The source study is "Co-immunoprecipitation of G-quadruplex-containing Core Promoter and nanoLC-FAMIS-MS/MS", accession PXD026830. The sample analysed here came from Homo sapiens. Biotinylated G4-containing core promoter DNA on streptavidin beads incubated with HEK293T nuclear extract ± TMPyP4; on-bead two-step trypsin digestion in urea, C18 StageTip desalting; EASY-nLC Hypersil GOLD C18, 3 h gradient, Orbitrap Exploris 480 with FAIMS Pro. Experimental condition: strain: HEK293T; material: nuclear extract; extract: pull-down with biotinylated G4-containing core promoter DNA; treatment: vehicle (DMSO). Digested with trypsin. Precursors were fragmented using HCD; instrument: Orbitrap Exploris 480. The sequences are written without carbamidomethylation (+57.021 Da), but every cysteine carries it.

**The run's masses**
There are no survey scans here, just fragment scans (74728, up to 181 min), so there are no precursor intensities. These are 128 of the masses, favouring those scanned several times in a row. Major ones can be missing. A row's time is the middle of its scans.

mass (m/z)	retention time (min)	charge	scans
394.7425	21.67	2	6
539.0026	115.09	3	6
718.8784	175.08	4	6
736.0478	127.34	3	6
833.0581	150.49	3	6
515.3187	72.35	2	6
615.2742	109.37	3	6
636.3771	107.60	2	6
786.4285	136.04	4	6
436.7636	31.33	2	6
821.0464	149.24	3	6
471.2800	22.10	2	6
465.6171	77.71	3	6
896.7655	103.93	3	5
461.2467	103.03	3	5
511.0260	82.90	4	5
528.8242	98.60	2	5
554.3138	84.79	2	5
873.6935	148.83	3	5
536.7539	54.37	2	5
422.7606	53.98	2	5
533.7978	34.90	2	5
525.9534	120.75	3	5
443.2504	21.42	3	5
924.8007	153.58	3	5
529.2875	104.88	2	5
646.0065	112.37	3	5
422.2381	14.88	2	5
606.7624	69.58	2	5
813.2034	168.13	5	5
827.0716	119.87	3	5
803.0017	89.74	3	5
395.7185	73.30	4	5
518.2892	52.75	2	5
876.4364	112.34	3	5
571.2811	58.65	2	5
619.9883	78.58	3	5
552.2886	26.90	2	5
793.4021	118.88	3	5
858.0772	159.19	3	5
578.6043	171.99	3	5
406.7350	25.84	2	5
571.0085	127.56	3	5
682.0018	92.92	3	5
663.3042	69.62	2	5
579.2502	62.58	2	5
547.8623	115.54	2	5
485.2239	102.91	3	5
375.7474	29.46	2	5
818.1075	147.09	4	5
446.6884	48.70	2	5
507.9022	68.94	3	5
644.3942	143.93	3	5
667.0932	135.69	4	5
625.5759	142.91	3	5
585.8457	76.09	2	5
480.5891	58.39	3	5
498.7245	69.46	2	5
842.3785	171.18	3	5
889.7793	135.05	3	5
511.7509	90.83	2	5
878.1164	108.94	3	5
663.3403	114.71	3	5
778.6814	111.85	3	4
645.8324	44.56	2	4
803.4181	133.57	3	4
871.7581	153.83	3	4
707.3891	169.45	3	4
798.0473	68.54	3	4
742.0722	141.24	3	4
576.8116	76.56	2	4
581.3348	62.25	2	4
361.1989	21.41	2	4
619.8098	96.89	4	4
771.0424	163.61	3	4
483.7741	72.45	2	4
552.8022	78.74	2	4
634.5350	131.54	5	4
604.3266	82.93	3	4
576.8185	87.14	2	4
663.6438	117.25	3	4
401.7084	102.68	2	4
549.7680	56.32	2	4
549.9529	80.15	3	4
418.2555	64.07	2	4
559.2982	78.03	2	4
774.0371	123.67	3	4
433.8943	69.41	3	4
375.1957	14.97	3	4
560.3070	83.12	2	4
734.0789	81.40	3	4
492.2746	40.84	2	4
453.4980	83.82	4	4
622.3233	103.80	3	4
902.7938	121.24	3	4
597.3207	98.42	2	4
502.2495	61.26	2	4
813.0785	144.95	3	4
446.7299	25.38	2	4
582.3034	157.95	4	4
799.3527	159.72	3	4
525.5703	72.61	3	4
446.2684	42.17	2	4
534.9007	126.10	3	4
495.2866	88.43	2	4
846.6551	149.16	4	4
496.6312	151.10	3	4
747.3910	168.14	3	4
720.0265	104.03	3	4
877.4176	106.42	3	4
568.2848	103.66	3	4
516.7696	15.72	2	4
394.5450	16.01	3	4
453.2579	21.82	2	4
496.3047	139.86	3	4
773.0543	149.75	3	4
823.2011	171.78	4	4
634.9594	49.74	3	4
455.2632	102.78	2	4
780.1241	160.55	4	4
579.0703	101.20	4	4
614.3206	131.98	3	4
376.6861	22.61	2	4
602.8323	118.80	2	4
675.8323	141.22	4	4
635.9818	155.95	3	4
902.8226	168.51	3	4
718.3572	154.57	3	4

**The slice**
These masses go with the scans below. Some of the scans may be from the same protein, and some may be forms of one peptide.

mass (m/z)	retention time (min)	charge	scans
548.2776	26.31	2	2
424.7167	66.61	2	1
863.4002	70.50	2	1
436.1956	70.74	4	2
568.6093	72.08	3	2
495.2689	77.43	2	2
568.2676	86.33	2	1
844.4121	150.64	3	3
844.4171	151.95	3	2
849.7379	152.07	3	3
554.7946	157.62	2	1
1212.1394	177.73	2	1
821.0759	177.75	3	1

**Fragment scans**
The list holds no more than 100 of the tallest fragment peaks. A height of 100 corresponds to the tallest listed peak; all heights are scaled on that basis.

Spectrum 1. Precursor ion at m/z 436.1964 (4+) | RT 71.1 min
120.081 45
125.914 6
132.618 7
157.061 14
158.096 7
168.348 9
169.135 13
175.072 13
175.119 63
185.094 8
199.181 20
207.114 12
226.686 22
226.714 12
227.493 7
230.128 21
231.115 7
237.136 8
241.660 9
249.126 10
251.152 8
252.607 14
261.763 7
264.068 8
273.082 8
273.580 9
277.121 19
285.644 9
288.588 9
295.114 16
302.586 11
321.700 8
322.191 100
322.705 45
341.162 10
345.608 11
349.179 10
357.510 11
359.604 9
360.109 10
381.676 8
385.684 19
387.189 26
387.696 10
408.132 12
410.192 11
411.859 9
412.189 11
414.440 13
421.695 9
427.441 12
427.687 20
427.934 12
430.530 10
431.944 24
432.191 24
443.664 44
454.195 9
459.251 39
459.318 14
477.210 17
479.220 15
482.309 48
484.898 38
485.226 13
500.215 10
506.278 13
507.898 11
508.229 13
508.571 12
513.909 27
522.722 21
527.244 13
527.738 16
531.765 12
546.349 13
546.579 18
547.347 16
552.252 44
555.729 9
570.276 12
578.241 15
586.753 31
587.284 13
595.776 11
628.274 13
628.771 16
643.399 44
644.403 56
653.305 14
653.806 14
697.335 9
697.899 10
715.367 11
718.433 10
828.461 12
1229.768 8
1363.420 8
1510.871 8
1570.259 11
Peptide candidates: {"SDSFENPVLQQHFR with a calcium ion in place of two protons (+37.947 Da) (unlocalised)": "90%"}
Peak assignments: y1 at 175.119 | y2 at 322.191 | y3 at 459.251 | y3^2 at 230.128 | y5 at 715.367 | y6 at 828.461 | y10^2 at 653.305 | y11^3 at 484.898 | y12^3 at 513.909 | y12^4 at 385.684 | y13^3 at 552.252 | y13^4 at 414.440 | y1-NH3 at 158.096 | y4-NH3 at 570.276 | y4-NH3^2 at 285.644 | a2 at 175.072 | parent-NH3^4 at 431.944 | Imm-F at 120.081 | parent-NH3^4 isotope at 432.191 | y10^2 isotope at 653.806

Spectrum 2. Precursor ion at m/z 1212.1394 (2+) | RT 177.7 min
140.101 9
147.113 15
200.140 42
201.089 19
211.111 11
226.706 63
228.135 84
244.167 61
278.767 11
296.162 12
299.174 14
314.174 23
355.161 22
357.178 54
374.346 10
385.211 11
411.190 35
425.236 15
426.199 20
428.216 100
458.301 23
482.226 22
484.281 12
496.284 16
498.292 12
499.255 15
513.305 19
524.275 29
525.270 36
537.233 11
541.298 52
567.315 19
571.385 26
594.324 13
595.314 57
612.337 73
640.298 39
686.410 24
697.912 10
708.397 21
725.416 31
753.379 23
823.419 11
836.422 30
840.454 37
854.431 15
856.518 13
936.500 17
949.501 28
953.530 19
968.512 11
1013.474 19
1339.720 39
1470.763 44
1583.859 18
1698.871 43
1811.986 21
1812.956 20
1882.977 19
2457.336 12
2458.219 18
Peptide candidates: {"NLEALALDLMEPEQAVDLTLPK": "99%"}
Peak assignments: y1 at 147.113 | y2 at 244.167 | y4 at 458.301 | y5 at 571.385 | y6 at 686.410 | y8 at 856.518 | y12 at 1339.720 | y13 at 1470.763 | y14 at 1583.859 | y15 at 1698.871 | y17 at 1882.977 | b2 at 228.135 | b3 at 357.178 | b4 at 428.216 | b5 at 541.298 | b6 at 612.337 | b7 at 725.416 | b8 at 840.454 | b9 at 953.530 | b2-NH3 at 211.111 | b4-NH3 at 411.190 | b5-NH3 at 524.275 | b6-H2O at 594.324 | b6-NH3 at 595.314 | b7-NH3 at 708.397 | b8-NH3 at 823.419 | b9-NH3 at 936.500 | a2 at 200.140 | a5 at 513.305 | int(EA) at 201.089 | int(LEA-H2O) at 296.162 | int(QAV) at 299.174 | int(LEA) at 314.174 | int(PEQ) at 355.161 | int(EALA) at 385.211 | int(PEQA) at 426.199 | int(PEQAV) at 525.270 | int(PEQAVD) at 640.298

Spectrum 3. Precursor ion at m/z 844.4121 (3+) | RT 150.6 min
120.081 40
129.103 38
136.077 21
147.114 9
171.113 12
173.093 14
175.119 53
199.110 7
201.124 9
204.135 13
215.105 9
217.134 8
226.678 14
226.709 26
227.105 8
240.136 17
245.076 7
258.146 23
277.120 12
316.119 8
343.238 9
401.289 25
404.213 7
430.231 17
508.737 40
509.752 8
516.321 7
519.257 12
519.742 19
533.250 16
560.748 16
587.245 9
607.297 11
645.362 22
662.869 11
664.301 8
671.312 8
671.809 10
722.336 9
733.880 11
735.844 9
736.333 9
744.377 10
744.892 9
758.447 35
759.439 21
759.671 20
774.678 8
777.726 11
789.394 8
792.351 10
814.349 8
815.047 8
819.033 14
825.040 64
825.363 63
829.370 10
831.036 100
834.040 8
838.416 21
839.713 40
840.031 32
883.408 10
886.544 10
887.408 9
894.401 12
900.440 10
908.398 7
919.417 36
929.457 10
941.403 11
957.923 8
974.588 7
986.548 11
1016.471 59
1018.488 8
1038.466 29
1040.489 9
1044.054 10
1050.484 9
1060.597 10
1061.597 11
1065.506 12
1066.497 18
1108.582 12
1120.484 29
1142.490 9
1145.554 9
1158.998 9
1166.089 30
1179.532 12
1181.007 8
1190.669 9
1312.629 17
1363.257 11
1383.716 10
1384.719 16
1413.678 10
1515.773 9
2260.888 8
Peptide candidates: {"LGSLVDEFKELVYPPDYNPEGK, carrying a sodium ion in place of a proton (+21.982 Da) at an undetermined site": "40%", "none of these": "60%"}
Peak assignments: y1 at 147.114 | y2 at 204.135 | y4 at 430.231 | y8 at 919.417 | y9 at 1016.471 | y9^2 at 508.737 | y10 at 1179.532 | b2 at 171.113 | b3 at 258.146 | b13 at 1515.773 | y1-H2O at 129.103 | b3-H2O at 240.136 | parent-H2O^3 at 838.416 | int(PPDYN) at 587.245 | Imm-F at 120.081 | Imm-Y at 136.077

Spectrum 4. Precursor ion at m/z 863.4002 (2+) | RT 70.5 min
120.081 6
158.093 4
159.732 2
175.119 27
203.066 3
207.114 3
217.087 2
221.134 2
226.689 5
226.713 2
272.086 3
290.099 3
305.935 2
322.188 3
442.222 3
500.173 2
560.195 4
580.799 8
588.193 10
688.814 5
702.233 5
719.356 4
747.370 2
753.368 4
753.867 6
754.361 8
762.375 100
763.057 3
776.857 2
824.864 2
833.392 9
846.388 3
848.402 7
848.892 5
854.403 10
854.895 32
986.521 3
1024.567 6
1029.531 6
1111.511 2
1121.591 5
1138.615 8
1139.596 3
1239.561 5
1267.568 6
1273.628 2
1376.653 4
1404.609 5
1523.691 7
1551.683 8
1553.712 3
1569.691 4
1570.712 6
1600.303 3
Peptide candidates: {"SDSFENPVLQQHFR, carrying a sodium ion in place of a proton (+21.982 Da) at an undetermined site": "90%"}
Peak assignments: y1 at 175.119 | y2 at 322.188 | y8 at 1024.567 | y9 at 1138.615 | y12^2 at 762.375 | b2 at 203.066 | b3 at 290.099 | b5 at 588.193 | b6 at 702.233 | b11 at 1267.568 | b12 at 1404.609 | b13 at 1551.683 | y1-NH3 at 158.093 | y3-NH3 at 442.222 | y9-NH3 at 1121.591 | y12-H2O^2 at 753.368 | y12-NH3^2 at 753.867 | b3-H2O at 272.086 | a5 at 560.195 | a11 at 1239.561 | a13 at 1523.691 | parent-H2O^2 at 854.403 | parent-NH3^2 at 854.895 | int(SFE[Cation:Na]N) at 500.173 | Imm-F at 120.081

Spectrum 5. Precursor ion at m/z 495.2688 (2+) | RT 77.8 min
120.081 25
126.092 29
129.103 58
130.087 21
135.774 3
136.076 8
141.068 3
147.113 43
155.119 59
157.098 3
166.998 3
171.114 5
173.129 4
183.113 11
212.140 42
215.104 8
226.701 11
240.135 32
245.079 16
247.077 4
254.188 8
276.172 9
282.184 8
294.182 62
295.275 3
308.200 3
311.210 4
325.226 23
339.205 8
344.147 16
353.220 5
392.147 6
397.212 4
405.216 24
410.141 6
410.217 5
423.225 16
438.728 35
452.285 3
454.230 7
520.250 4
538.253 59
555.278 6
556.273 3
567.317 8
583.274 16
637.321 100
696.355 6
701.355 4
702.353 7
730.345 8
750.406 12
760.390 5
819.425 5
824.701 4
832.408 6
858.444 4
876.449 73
Peptide candidates: {"LGS[Dehydrated]LVDEFK": "90%"}
Peak assignments: y1 at 147.113 | y2 at 294.182 | y3 at 423.225 | y4 at 538.253 | y5 at 637.321 | y6 at 750.406 | y7 at 819.425 | y7^2 at 410.217 | y8 at 876.449 | y8^2 at 438.728 | b2 at 171.114 | b3 at 240.135 | b4 at 353.220 | b5 at 452.285 | b6 at 567.317 | b7 at 696.355 | y1-H2O at 129.103 | y1-NH3 at 130.087 | y2-H2O at 276.172 | y3-H2O at 405.216 | y8-H2O at 858.444 | a3 at 212.140 | a4 at 325.226 | int(S[Dehydrated]L-CO) at 155.119 | int(S[Dehydrated]L) at 183.113 | int(VD) at 215.104 | int(DE) at 245.079 | int(S[Dehydrated]LV) at 282.184 | int(GS[Dehydrated]LV) at 339.205 | int(VDE) at 344.147 | int(DEF) at 392.147 | int(S[Dehydrated]LVD) at 397.212 | Imm-F at 120.081

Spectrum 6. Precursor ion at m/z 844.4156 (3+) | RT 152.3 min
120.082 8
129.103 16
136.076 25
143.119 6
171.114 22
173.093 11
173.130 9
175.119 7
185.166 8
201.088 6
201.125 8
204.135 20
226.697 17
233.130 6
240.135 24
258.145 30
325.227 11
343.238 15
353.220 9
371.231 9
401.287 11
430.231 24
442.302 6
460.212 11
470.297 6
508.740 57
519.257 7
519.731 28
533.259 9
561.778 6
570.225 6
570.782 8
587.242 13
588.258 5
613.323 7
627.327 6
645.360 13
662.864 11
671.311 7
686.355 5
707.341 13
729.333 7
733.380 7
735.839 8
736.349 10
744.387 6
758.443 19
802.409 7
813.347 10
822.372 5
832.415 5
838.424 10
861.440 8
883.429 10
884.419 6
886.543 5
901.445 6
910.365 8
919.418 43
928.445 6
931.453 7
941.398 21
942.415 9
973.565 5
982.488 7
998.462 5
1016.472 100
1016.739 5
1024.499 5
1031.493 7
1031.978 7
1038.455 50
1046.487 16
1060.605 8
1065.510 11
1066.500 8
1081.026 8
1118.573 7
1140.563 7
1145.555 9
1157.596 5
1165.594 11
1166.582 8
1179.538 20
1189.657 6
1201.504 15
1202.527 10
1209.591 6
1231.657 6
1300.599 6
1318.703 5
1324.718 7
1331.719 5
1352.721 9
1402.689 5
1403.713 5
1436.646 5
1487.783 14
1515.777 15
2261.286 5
Peptide candidates: {"LGSLVDEFKELVYPPDYNPEGK with a sodium ion in place of a proton (+21.982 Da); the site is not settled": "90%"}
Peak assignments: y2 at 204.135 | y4 at 430.231 | y6 at 707.341 | y7 at 822.372 | y8 at 919.418 | y8^2 at 460.212 | y9 at 1016.472 | y9^2 at 508.740 | y10 at 1179.538 | y17^2 at 1031.493 | y18^2 at 1081.026 | y21^2 at 1209.591 | b2 at 171.114 | b3 at 258.145 | b4 at 371.231 | b5 at 470.297 | b7 at 736.349 | b8 at 883.429 | b10 at 1140.563 | b10^2 at 570.782 | b11^2 at 627.327 | b12 at 1352.721 | b13 at 1515.777 | y1-H2O at 129.103 | y9-H2O at 998.462 | b3-H2O at 240.135 | b4-H2O at 353.220 | b10-H2O^2 at 561.778 | a2 at 143.119 | a4 at 343.238 | a5 at 442.302 | a12 at 1324.718 | a13 at 1487.783 | parent-H2O^3 at 838.424 | int(SL-CO) at 173.130 | int(SL) at 201.125 | Imm-F at 120.082 | Imm-Y at 136.076

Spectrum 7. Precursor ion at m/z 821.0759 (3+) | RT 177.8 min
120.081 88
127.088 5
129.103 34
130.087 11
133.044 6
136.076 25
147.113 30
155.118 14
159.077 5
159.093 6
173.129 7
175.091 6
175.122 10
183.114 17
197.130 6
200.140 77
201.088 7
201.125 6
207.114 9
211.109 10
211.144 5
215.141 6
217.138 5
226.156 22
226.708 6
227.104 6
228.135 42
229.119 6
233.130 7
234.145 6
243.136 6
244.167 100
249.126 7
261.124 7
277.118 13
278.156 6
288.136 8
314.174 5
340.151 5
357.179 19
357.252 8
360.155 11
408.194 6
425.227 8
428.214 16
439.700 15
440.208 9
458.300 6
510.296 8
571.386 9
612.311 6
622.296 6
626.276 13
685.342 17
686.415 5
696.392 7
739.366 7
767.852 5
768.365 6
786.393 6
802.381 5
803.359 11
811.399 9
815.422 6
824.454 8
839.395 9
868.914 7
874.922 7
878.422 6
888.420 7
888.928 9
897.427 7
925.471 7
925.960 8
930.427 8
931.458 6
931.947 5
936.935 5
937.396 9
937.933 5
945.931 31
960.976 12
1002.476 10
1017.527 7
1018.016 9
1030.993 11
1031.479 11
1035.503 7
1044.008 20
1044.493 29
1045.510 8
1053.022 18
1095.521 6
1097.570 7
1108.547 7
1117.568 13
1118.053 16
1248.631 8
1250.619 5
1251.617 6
Relative to scan 2, this peptide measures about 37.94 Da heavier. The peaks in common include scan 2's b2, b3, b4, y1, y2, y4, y5 and y6.
Peptide candidates: {"NLEALALDLMEPEQAVDLTLPK with a calcium ion in place of two protons (+37.947 Da) (unlocalised)": "90%"}
Peak assignments: y1 at 147.113 | y2 at 244.167 | y3 at 357.252 | y4 at 458.300 | y5 at 571.386 | y6 at 686.415 | y11 at 1248.631 | y14^2 at 811.399 | y15^2 at 868.914 | y17^2 at 960.976 | y18^2 at 1017.527 | y19^2 at 1053.022 | y20^2 at 1117.568 | b2 at 228.135 | b3 at 357.179 | b4 at 428.214 | y1-H2O at 129.103 | y1-NH3 at 130.087 | y2-H2O at 226.156 | y20-H2O^2 at 1108.547 | b2-NH3 at 211.109 | b3-NH3 at 340.151 | a2 at 200.140 | int(LEA) at 314.174

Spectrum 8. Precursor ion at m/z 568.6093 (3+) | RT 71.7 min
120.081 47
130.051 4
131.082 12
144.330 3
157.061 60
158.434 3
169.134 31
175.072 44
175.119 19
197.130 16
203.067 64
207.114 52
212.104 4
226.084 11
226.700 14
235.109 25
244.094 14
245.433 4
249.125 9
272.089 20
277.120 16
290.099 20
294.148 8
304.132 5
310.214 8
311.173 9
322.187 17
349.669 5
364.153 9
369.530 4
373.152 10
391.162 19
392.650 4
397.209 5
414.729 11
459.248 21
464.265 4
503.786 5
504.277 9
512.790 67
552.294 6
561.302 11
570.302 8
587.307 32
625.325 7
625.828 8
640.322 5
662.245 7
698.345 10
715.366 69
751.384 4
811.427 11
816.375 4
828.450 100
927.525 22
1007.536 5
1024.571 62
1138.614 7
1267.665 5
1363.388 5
Compared with scan 4, this peptide measures about 21.98 Da lighter. The peaks in common include that scan's b2, b3, y1, y2, y8 and y9. Shifted by that mass, divided by the ion's charge: that scan's y12^2 to 751.384.
Peptide candidates: {"SDSFENPVLQQHFR": "99%"}
Peak assignments: y1 at 175.119 | y2 at 322.187 | y3 at 459.248 | y4 at 587.307 | y5 at 715.366 | y6 at 828.450 | y6^2 at 414.729 | y7 at 927.525 | y7^2 at 464.265 | y8 at 1024.571 | y8^2 at 512.790 | y9 at 1138.614 | y10 at 1267.665 | y12^2 at 751.384 | b2 at 203.067 | b3 at 290.099 | y5-NH3 at 698.345 | y6-NH3 at 811.427 | y8-NH3^2 at 504.277 | y9-NH3^2 at 561.302 | y10-H2O^2 at 625.325 | b3-H2O at 272.089 | b6-H2O at 662.245 | a2 at 175.072 | int(PV-CO) at 169.134 | int(PV) at 197.130 | int(SF-CO) at 207.114 | int(NP) at 212.104 | int(EN-H2O) at 226.084 | int(SF) at 235.109 | int(EN) at 244.094 | int(FE-CO) at 249.125 | int(FE) at 277.120 | int(PVL) at 310.214 | int(NPV) at 311.173 | int(SFE) at 364.153 | int(FEN-H2O) at 373.152 | int(FEN) at 391.162 | Imm-F at 120.081 | y10-H2O^2 isotope at 625.828

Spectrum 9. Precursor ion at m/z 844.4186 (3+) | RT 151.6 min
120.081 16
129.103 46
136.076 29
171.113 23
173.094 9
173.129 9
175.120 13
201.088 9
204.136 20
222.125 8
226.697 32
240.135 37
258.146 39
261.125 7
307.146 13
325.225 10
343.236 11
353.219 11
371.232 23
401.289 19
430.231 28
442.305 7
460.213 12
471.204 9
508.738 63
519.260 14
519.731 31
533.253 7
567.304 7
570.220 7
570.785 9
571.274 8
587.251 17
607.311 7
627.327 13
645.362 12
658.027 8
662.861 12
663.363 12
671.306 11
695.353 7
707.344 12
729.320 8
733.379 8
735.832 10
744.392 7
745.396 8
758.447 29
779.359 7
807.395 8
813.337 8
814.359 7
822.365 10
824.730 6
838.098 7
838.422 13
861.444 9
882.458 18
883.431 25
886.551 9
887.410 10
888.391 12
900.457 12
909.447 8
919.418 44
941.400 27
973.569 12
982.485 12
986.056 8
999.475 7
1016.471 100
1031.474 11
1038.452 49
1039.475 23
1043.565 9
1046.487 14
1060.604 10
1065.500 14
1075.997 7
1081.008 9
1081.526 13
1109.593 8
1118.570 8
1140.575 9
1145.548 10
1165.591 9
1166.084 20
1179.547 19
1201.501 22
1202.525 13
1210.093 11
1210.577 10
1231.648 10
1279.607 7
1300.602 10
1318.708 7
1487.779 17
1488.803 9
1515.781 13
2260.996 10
The same precursor as scan 6. A modification may sit on another residue here, which would move the fragments between the two sites. The peaks in common include scan 6's y7, y8, y8^2, y9, y9^2, y10, y17^2 and y18^2.
Peptide candidates: {"LGSLVDEFKELVYPPDYNPEGK with a sodium ion in place of a proton (+21.982 Da) (unlocalised)": "90%"}
Peak assignments: y2 at 204.136 | y4 at 430.231 | y6 at 707.344 | y7 at 822.365 | y8 at 919.418 | y8^2 at 460.213 | y9 at 1016.471 | y9^2 at 508.738 | y10 at 1179.547 | y15^2 at 909.447 | y17^2 at 1031.474 | y18^2 at 1081.008 | b2 at 171.113 | b3 at 258.146 | b4 at 371.232 | b8 at 861.444 | b10 at 1140.575 | b10^2 at 570.785 | b11^2 at 627.327 | b13 at 1515.781 | y1-H2O at 129.103 | y15-H2O^2 at 900.457 | b3-H2O at 240.135 | b4-H2O at 353.219 | a4 at 343.236 | a13 at 1487.779 | parent-H2O^3 at 838.422 | int(PPDYN) at 587.251 | Imm-F at 120.081 | Imm-Y at 136.076

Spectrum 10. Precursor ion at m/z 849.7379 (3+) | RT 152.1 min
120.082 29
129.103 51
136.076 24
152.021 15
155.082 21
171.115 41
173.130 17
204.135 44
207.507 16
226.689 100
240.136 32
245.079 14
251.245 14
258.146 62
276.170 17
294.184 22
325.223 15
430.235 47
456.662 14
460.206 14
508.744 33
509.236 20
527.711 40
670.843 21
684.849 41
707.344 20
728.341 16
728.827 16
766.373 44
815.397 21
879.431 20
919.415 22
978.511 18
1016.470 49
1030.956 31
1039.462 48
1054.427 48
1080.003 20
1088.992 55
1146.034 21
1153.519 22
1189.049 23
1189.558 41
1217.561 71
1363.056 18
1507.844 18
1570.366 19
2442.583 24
Against scan 9, this peptide measures about 15.96 Da heavier. Recurring here: scan 9's b3, y2, y4, y6, y8, y8^2, y9 and y9^2. Moved by the same mass, divided by the ion's charge: that scan's y17^2 to 1039.462, y18^2 to 1088.992.
Peptide candidates: {"LGSLVDEFKELVYPPDYNPEGK with a calcium ion in place of two protons (+37.947 Da); the site is not settled": "90%"}
Peak assignments: y2 at 204.135 | y4 at 430.235 | y6 at 707.344 | y8 at 919.415 | y8^2 at 460.206 | y9 at 1016.470 | y9^2 at 508.744 | y17^2 at 1039.462 | y18^2 at 1088.992 | y20^2 at 1189.049 | y21^2 at 1217.561 | b2 at 171.115 | b3 at 258.146 | b12^2 at 684.849 | b13^2 at 766.373 | y1-H2O at 129.103 | y17-NH3^2 at 1030.956 | y18-H2O^2 at 1080.003 | b3-H2O at 240.136 | int(FK) at 276.170 | Imm-F at 120.082 | Imm-Y at 136.076 | y20^2 isotope at 1189.558

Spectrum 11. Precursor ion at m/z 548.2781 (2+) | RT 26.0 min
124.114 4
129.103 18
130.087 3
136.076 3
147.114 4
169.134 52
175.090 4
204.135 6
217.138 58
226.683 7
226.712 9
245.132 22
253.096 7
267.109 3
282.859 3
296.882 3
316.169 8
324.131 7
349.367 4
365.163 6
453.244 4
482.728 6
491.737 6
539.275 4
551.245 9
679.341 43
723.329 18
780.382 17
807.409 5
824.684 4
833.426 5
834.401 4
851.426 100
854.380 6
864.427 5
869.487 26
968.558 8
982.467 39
Peptide candidates: {"IMATPEQVGK, carrying a sodium ion in place of a proton (+21.982 Da) at an undetermined site": "90%"}
Peak assignments: y1 at 147.114 | y2 at 204.135 | y6 at 679.341 | y7 at 780.382 | y8 at 851.426 | y9 at 982.467 | y9^2 at 491.737 | b2 at 245.132 | b3 at 316.169 | y1-H2O at 129.103 | y1-NH3 at 130.087 | y8-NH3 at 834.401 | y9-H2O^2 at 482.728 | a2 at 217.138 | parent-H2O^2 at 539.275

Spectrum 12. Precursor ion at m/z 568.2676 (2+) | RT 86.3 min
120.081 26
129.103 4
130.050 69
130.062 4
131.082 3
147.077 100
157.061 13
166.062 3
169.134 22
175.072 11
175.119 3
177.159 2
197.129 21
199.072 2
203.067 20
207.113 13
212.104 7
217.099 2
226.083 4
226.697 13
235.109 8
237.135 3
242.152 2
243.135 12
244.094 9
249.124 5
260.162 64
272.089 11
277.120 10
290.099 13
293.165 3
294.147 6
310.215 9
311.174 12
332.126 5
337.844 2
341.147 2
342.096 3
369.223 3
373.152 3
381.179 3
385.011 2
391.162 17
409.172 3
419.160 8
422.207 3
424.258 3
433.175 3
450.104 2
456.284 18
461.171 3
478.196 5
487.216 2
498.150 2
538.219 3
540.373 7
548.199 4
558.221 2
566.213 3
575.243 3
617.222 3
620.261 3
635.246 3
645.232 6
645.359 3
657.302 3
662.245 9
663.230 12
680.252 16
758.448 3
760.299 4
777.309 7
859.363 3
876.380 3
Against scan 8, this peptide measures about 568.29 Da lighter. The peaks in common include that scan's b2 and b3. Shifted by that mass: scan 8's y5 to 147.077 (y1 here), y6 to 260.162 (y2 here), y8 to 456.284 (y4 here).
Peptide candidates: {"SDSFENPVLQ": "99%"}
Peak assignments: y1 at 147.077 | y2 at 260.162 | y4 at 456.284 | b2 at 203.067 | b3 at 290.099 | b5 at 566.213 | b6 at 680.252 | b7 at 777.309 | b8 at 876.380 | y1-NH3 at 130.050 | y2-H2O at 242.152 | y2-NH3 at 243.135 | b3-H2O at 272.089 | b4-H2O at 419.160 | b5-H2O at 548.199 | b6-H2O at 662.245 | b6-NH3 at 663.230 | a2 at 175.072 | a5 at 538.219 | int(PV-CO) at 169.134 | int(PV) at 197.129 | int(SF-CO) at 207.113 | int(NP) at 212.104 | int(SF-H2O) at 217.099 | int(EN-H2O) at 226.083 | int(SF) at 235.109 | int(EN) at 244.094 | int(FE-CO) at 249.124 | int(FE) at 277.120 | int(PVL) at 310.215 | int(NPV) at 311.174 | int(ENP) at 341.147 | int(FEN-H2O) at 373.152 | int(FEN) at 391.162 | int(NPVL) at 424.258 | int(SFEN) at 478.196 | Imm-F at 120.081

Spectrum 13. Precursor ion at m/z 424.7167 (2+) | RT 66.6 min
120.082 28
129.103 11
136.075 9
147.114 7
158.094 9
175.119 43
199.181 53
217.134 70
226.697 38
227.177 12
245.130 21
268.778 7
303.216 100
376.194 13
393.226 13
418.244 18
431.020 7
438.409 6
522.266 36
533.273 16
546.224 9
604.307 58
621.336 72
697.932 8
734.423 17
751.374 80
Peptide candidates: {"PFADDKR": "99%"}
Peak assignments: y1 at 175.119 | y2 at 303.216 | y3 at 418.244 | y4 at 533.273 | y5 at 604.307 | y6 at 751.374 | y6^2 at 376.194 | b2 at 245.130 | b5 at 546.224 | y1-NH3 at 158.094 | a2 at 217.134 | Imm-F at 120.082

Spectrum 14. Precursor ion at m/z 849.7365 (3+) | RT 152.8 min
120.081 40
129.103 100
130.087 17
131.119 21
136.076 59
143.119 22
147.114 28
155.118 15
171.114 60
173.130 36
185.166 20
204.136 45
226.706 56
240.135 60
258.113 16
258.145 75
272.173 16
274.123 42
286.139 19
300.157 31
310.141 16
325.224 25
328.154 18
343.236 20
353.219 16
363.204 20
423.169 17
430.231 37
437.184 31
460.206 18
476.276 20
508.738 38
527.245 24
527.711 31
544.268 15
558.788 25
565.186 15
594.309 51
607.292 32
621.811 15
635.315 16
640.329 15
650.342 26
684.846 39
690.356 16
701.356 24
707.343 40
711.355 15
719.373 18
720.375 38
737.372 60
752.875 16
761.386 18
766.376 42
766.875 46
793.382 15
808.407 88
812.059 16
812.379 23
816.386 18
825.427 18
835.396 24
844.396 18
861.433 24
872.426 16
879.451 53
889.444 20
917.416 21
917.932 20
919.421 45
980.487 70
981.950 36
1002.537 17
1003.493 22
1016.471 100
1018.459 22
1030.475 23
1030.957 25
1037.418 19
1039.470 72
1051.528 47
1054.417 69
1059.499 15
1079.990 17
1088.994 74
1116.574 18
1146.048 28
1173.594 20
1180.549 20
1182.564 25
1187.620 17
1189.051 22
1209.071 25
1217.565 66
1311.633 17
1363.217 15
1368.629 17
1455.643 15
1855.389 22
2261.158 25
The same precursor as scan 10. A modification may sit on another residue here, which would move the fragments between the two sites. Recurring here: that scan's y8, y8^2, y9, y9^2, y17^2, y18^2, y20^2 and y21^2.
Peptide candidates: {"LGSLVDEFKELVYPPDYNPEGK + a calcium ion in place of two protons (+37.947 Da) (site open)": "90%"}
Peak assignments: y1 at 147.114 | y2 at 204.136 | y4 at 430.231 | y5 at 544.268 | y6 at 707.343 | y8 at 919.421 | y8^2 at 460.206 | y9 at 1016.471 | y9^2 at 508.738 | y15^2 at 917.416 | y16^2 at 981.950 | y17^2 at 1039.470 | y18^2 at 1088.994 | y20^2 at 1189.051 | y21^2 at 1217.565 | b2 at 171.114 | b3 at 258.145 | b8 at 861.433 | b11^2 at 635.315 | b12^2 at 684.846 | b13^2 at 766.376 | b18^2 at 1059.499 | y1-H2O at 129.103 | y1-NH3 at 130.087 | y5-NH3 at 527.245 | y17-H2O^2 at 1030.475 | y17-NH3^2 at 1030.957 | y18-H2O^2 at 1079.990 | y20-NH3^2 at 1180.549 | y21-NH3^2 at 1209.071 | b3-H2O at 240.135 | b4-H2O at 353.219 | a2 at 143.119 | int(PPD) at 310.141 | Imm-F at 120.081 | Imm-Y at 136.076 | b13^2 isotope at 766.875

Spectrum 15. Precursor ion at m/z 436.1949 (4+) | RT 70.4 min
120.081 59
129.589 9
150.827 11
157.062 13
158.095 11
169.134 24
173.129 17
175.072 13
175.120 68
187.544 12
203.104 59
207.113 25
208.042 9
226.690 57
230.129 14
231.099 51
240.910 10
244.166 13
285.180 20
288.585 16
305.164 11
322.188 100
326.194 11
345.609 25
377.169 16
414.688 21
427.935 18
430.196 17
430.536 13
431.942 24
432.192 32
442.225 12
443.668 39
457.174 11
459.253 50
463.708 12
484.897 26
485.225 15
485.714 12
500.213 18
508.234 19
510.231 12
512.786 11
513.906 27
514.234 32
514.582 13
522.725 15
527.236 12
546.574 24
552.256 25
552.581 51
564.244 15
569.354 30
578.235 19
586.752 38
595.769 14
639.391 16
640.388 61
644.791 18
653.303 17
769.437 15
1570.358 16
Same precursor as scan 1. Shared peaks include that scan's y1, y2, y3, y3^2, y10^2, y11^3, y12^3 and y13^3.
Peptide candidates: {"SDSFENPVLQQHFR with a calcium ion in place of two protons (+37.947 Da) (unlocalised)": "90%"}
Peak assignments: y1 at 175.120 | y2 at 322.188 | y3 at 459.253 | y3^2 at 230.129 | y8^2 at 512.786 | y10^2 at 653.303 | y11^3 at 484.897 | y12^3 at 513.906 | y13^3 at 552.256 | y1-NH3 at 158.095 | y2-NH3 at 305.164 | y3-NH3 at 442.225 | y10-NH3^2 at 644.791 | a2 at 175.072 | parent-NH3^4 at 431.942 | Imm-F at 120.081 | parent-NH3^4 isotope at 432.192

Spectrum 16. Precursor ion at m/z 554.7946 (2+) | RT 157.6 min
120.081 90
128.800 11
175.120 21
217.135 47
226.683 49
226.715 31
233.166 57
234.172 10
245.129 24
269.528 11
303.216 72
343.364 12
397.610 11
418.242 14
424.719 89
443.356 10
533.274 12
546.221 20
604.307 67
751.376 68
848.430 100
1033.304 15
Compared with scan 13, the neutral mass is about 260.16 Da heavier. Recurring here: scan 13's y1, y2, y3, y4, y5 and y6.
Peptide candidates: {"FLPFADDKR": "99%"}
Peak assignments: y1 at 175.120 | y2 at 303.216 | y3 at 418.242 | y4 at 533.274 | y5 at 604.307 | y6 at 751.376 | y7 at 848.430 | y7^2 at 424.719 | a2 at 233.166 | int(PF-CO) at 217.135 | int(PF) at 245.129 | int(PFADD) at 546.221 | Imm-F at 120.081 | a2 isotope at 234.172

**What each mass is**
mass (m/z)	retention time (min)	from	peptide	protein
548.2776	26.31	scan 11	IMATPEQVGK with a sodium ion in place of a proton (+21.982 Da); the site is not settled	XRCC6
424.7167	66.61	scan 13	PFADDKR	XRCC6
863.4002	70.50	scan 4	SDSFENPVLQQHFR with a sodium ion in place of a proton (+21.982 Da) (unlocalised)	XRCC6
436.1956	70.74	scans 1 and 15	SDSFENPVLQQHFR + a calcium ion in place of two protons (+37.947 Da) (site open)	XRCC6
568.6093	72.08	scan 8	SDSFENPVLQQHFR	XRCC6
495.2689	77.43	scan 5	LGS[Dehydrated]LVDEFK	XRCC6
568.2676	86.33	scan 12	SDSFENPVLQ	XRCC6
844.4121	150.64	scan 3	LGSLVDEFKELVYPPDYNPEGK with a sodium ion in place of a proton (+21.982 Da) (unlocalised) (only a guess)	XRCC6, if the peptide is right
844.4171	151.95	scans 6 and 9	LGSLVDEFKELVYPPDYNPEGK with a sodium ion in place of a proton (+21.982 Da); the site is not settled	XRCC6
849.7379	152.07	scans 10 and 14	LGSLVDEFKELVYPPDYNPEGK, carrying a calcium ion in place of two protons (+37.947 Da) at an undetermined site	XRCC6
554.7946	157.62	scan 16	FLPFADDKR	XRCC6
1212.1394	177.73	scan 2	NLEALALDLMEPEQAVDLTLPK	XRCC6
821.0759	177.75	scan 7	NLEALALDLMEPEQAVDLTLPK with a calcium ion in place of two protons (+37.947 Da); the site is not settled	XRCC6

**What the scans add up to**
- Scans 1, 2, 4, 5, 6, 7, 8, 9, 10, 11, 12, 13, 14, 15 and 16: 8 peptides of X-ray repair cross-complementing protein 6 (XRCC6, P12956). These scans cover residues 436-444, 452-461, 475-510 and 518-539 of its 609 residues. Scan 3 may belong here too.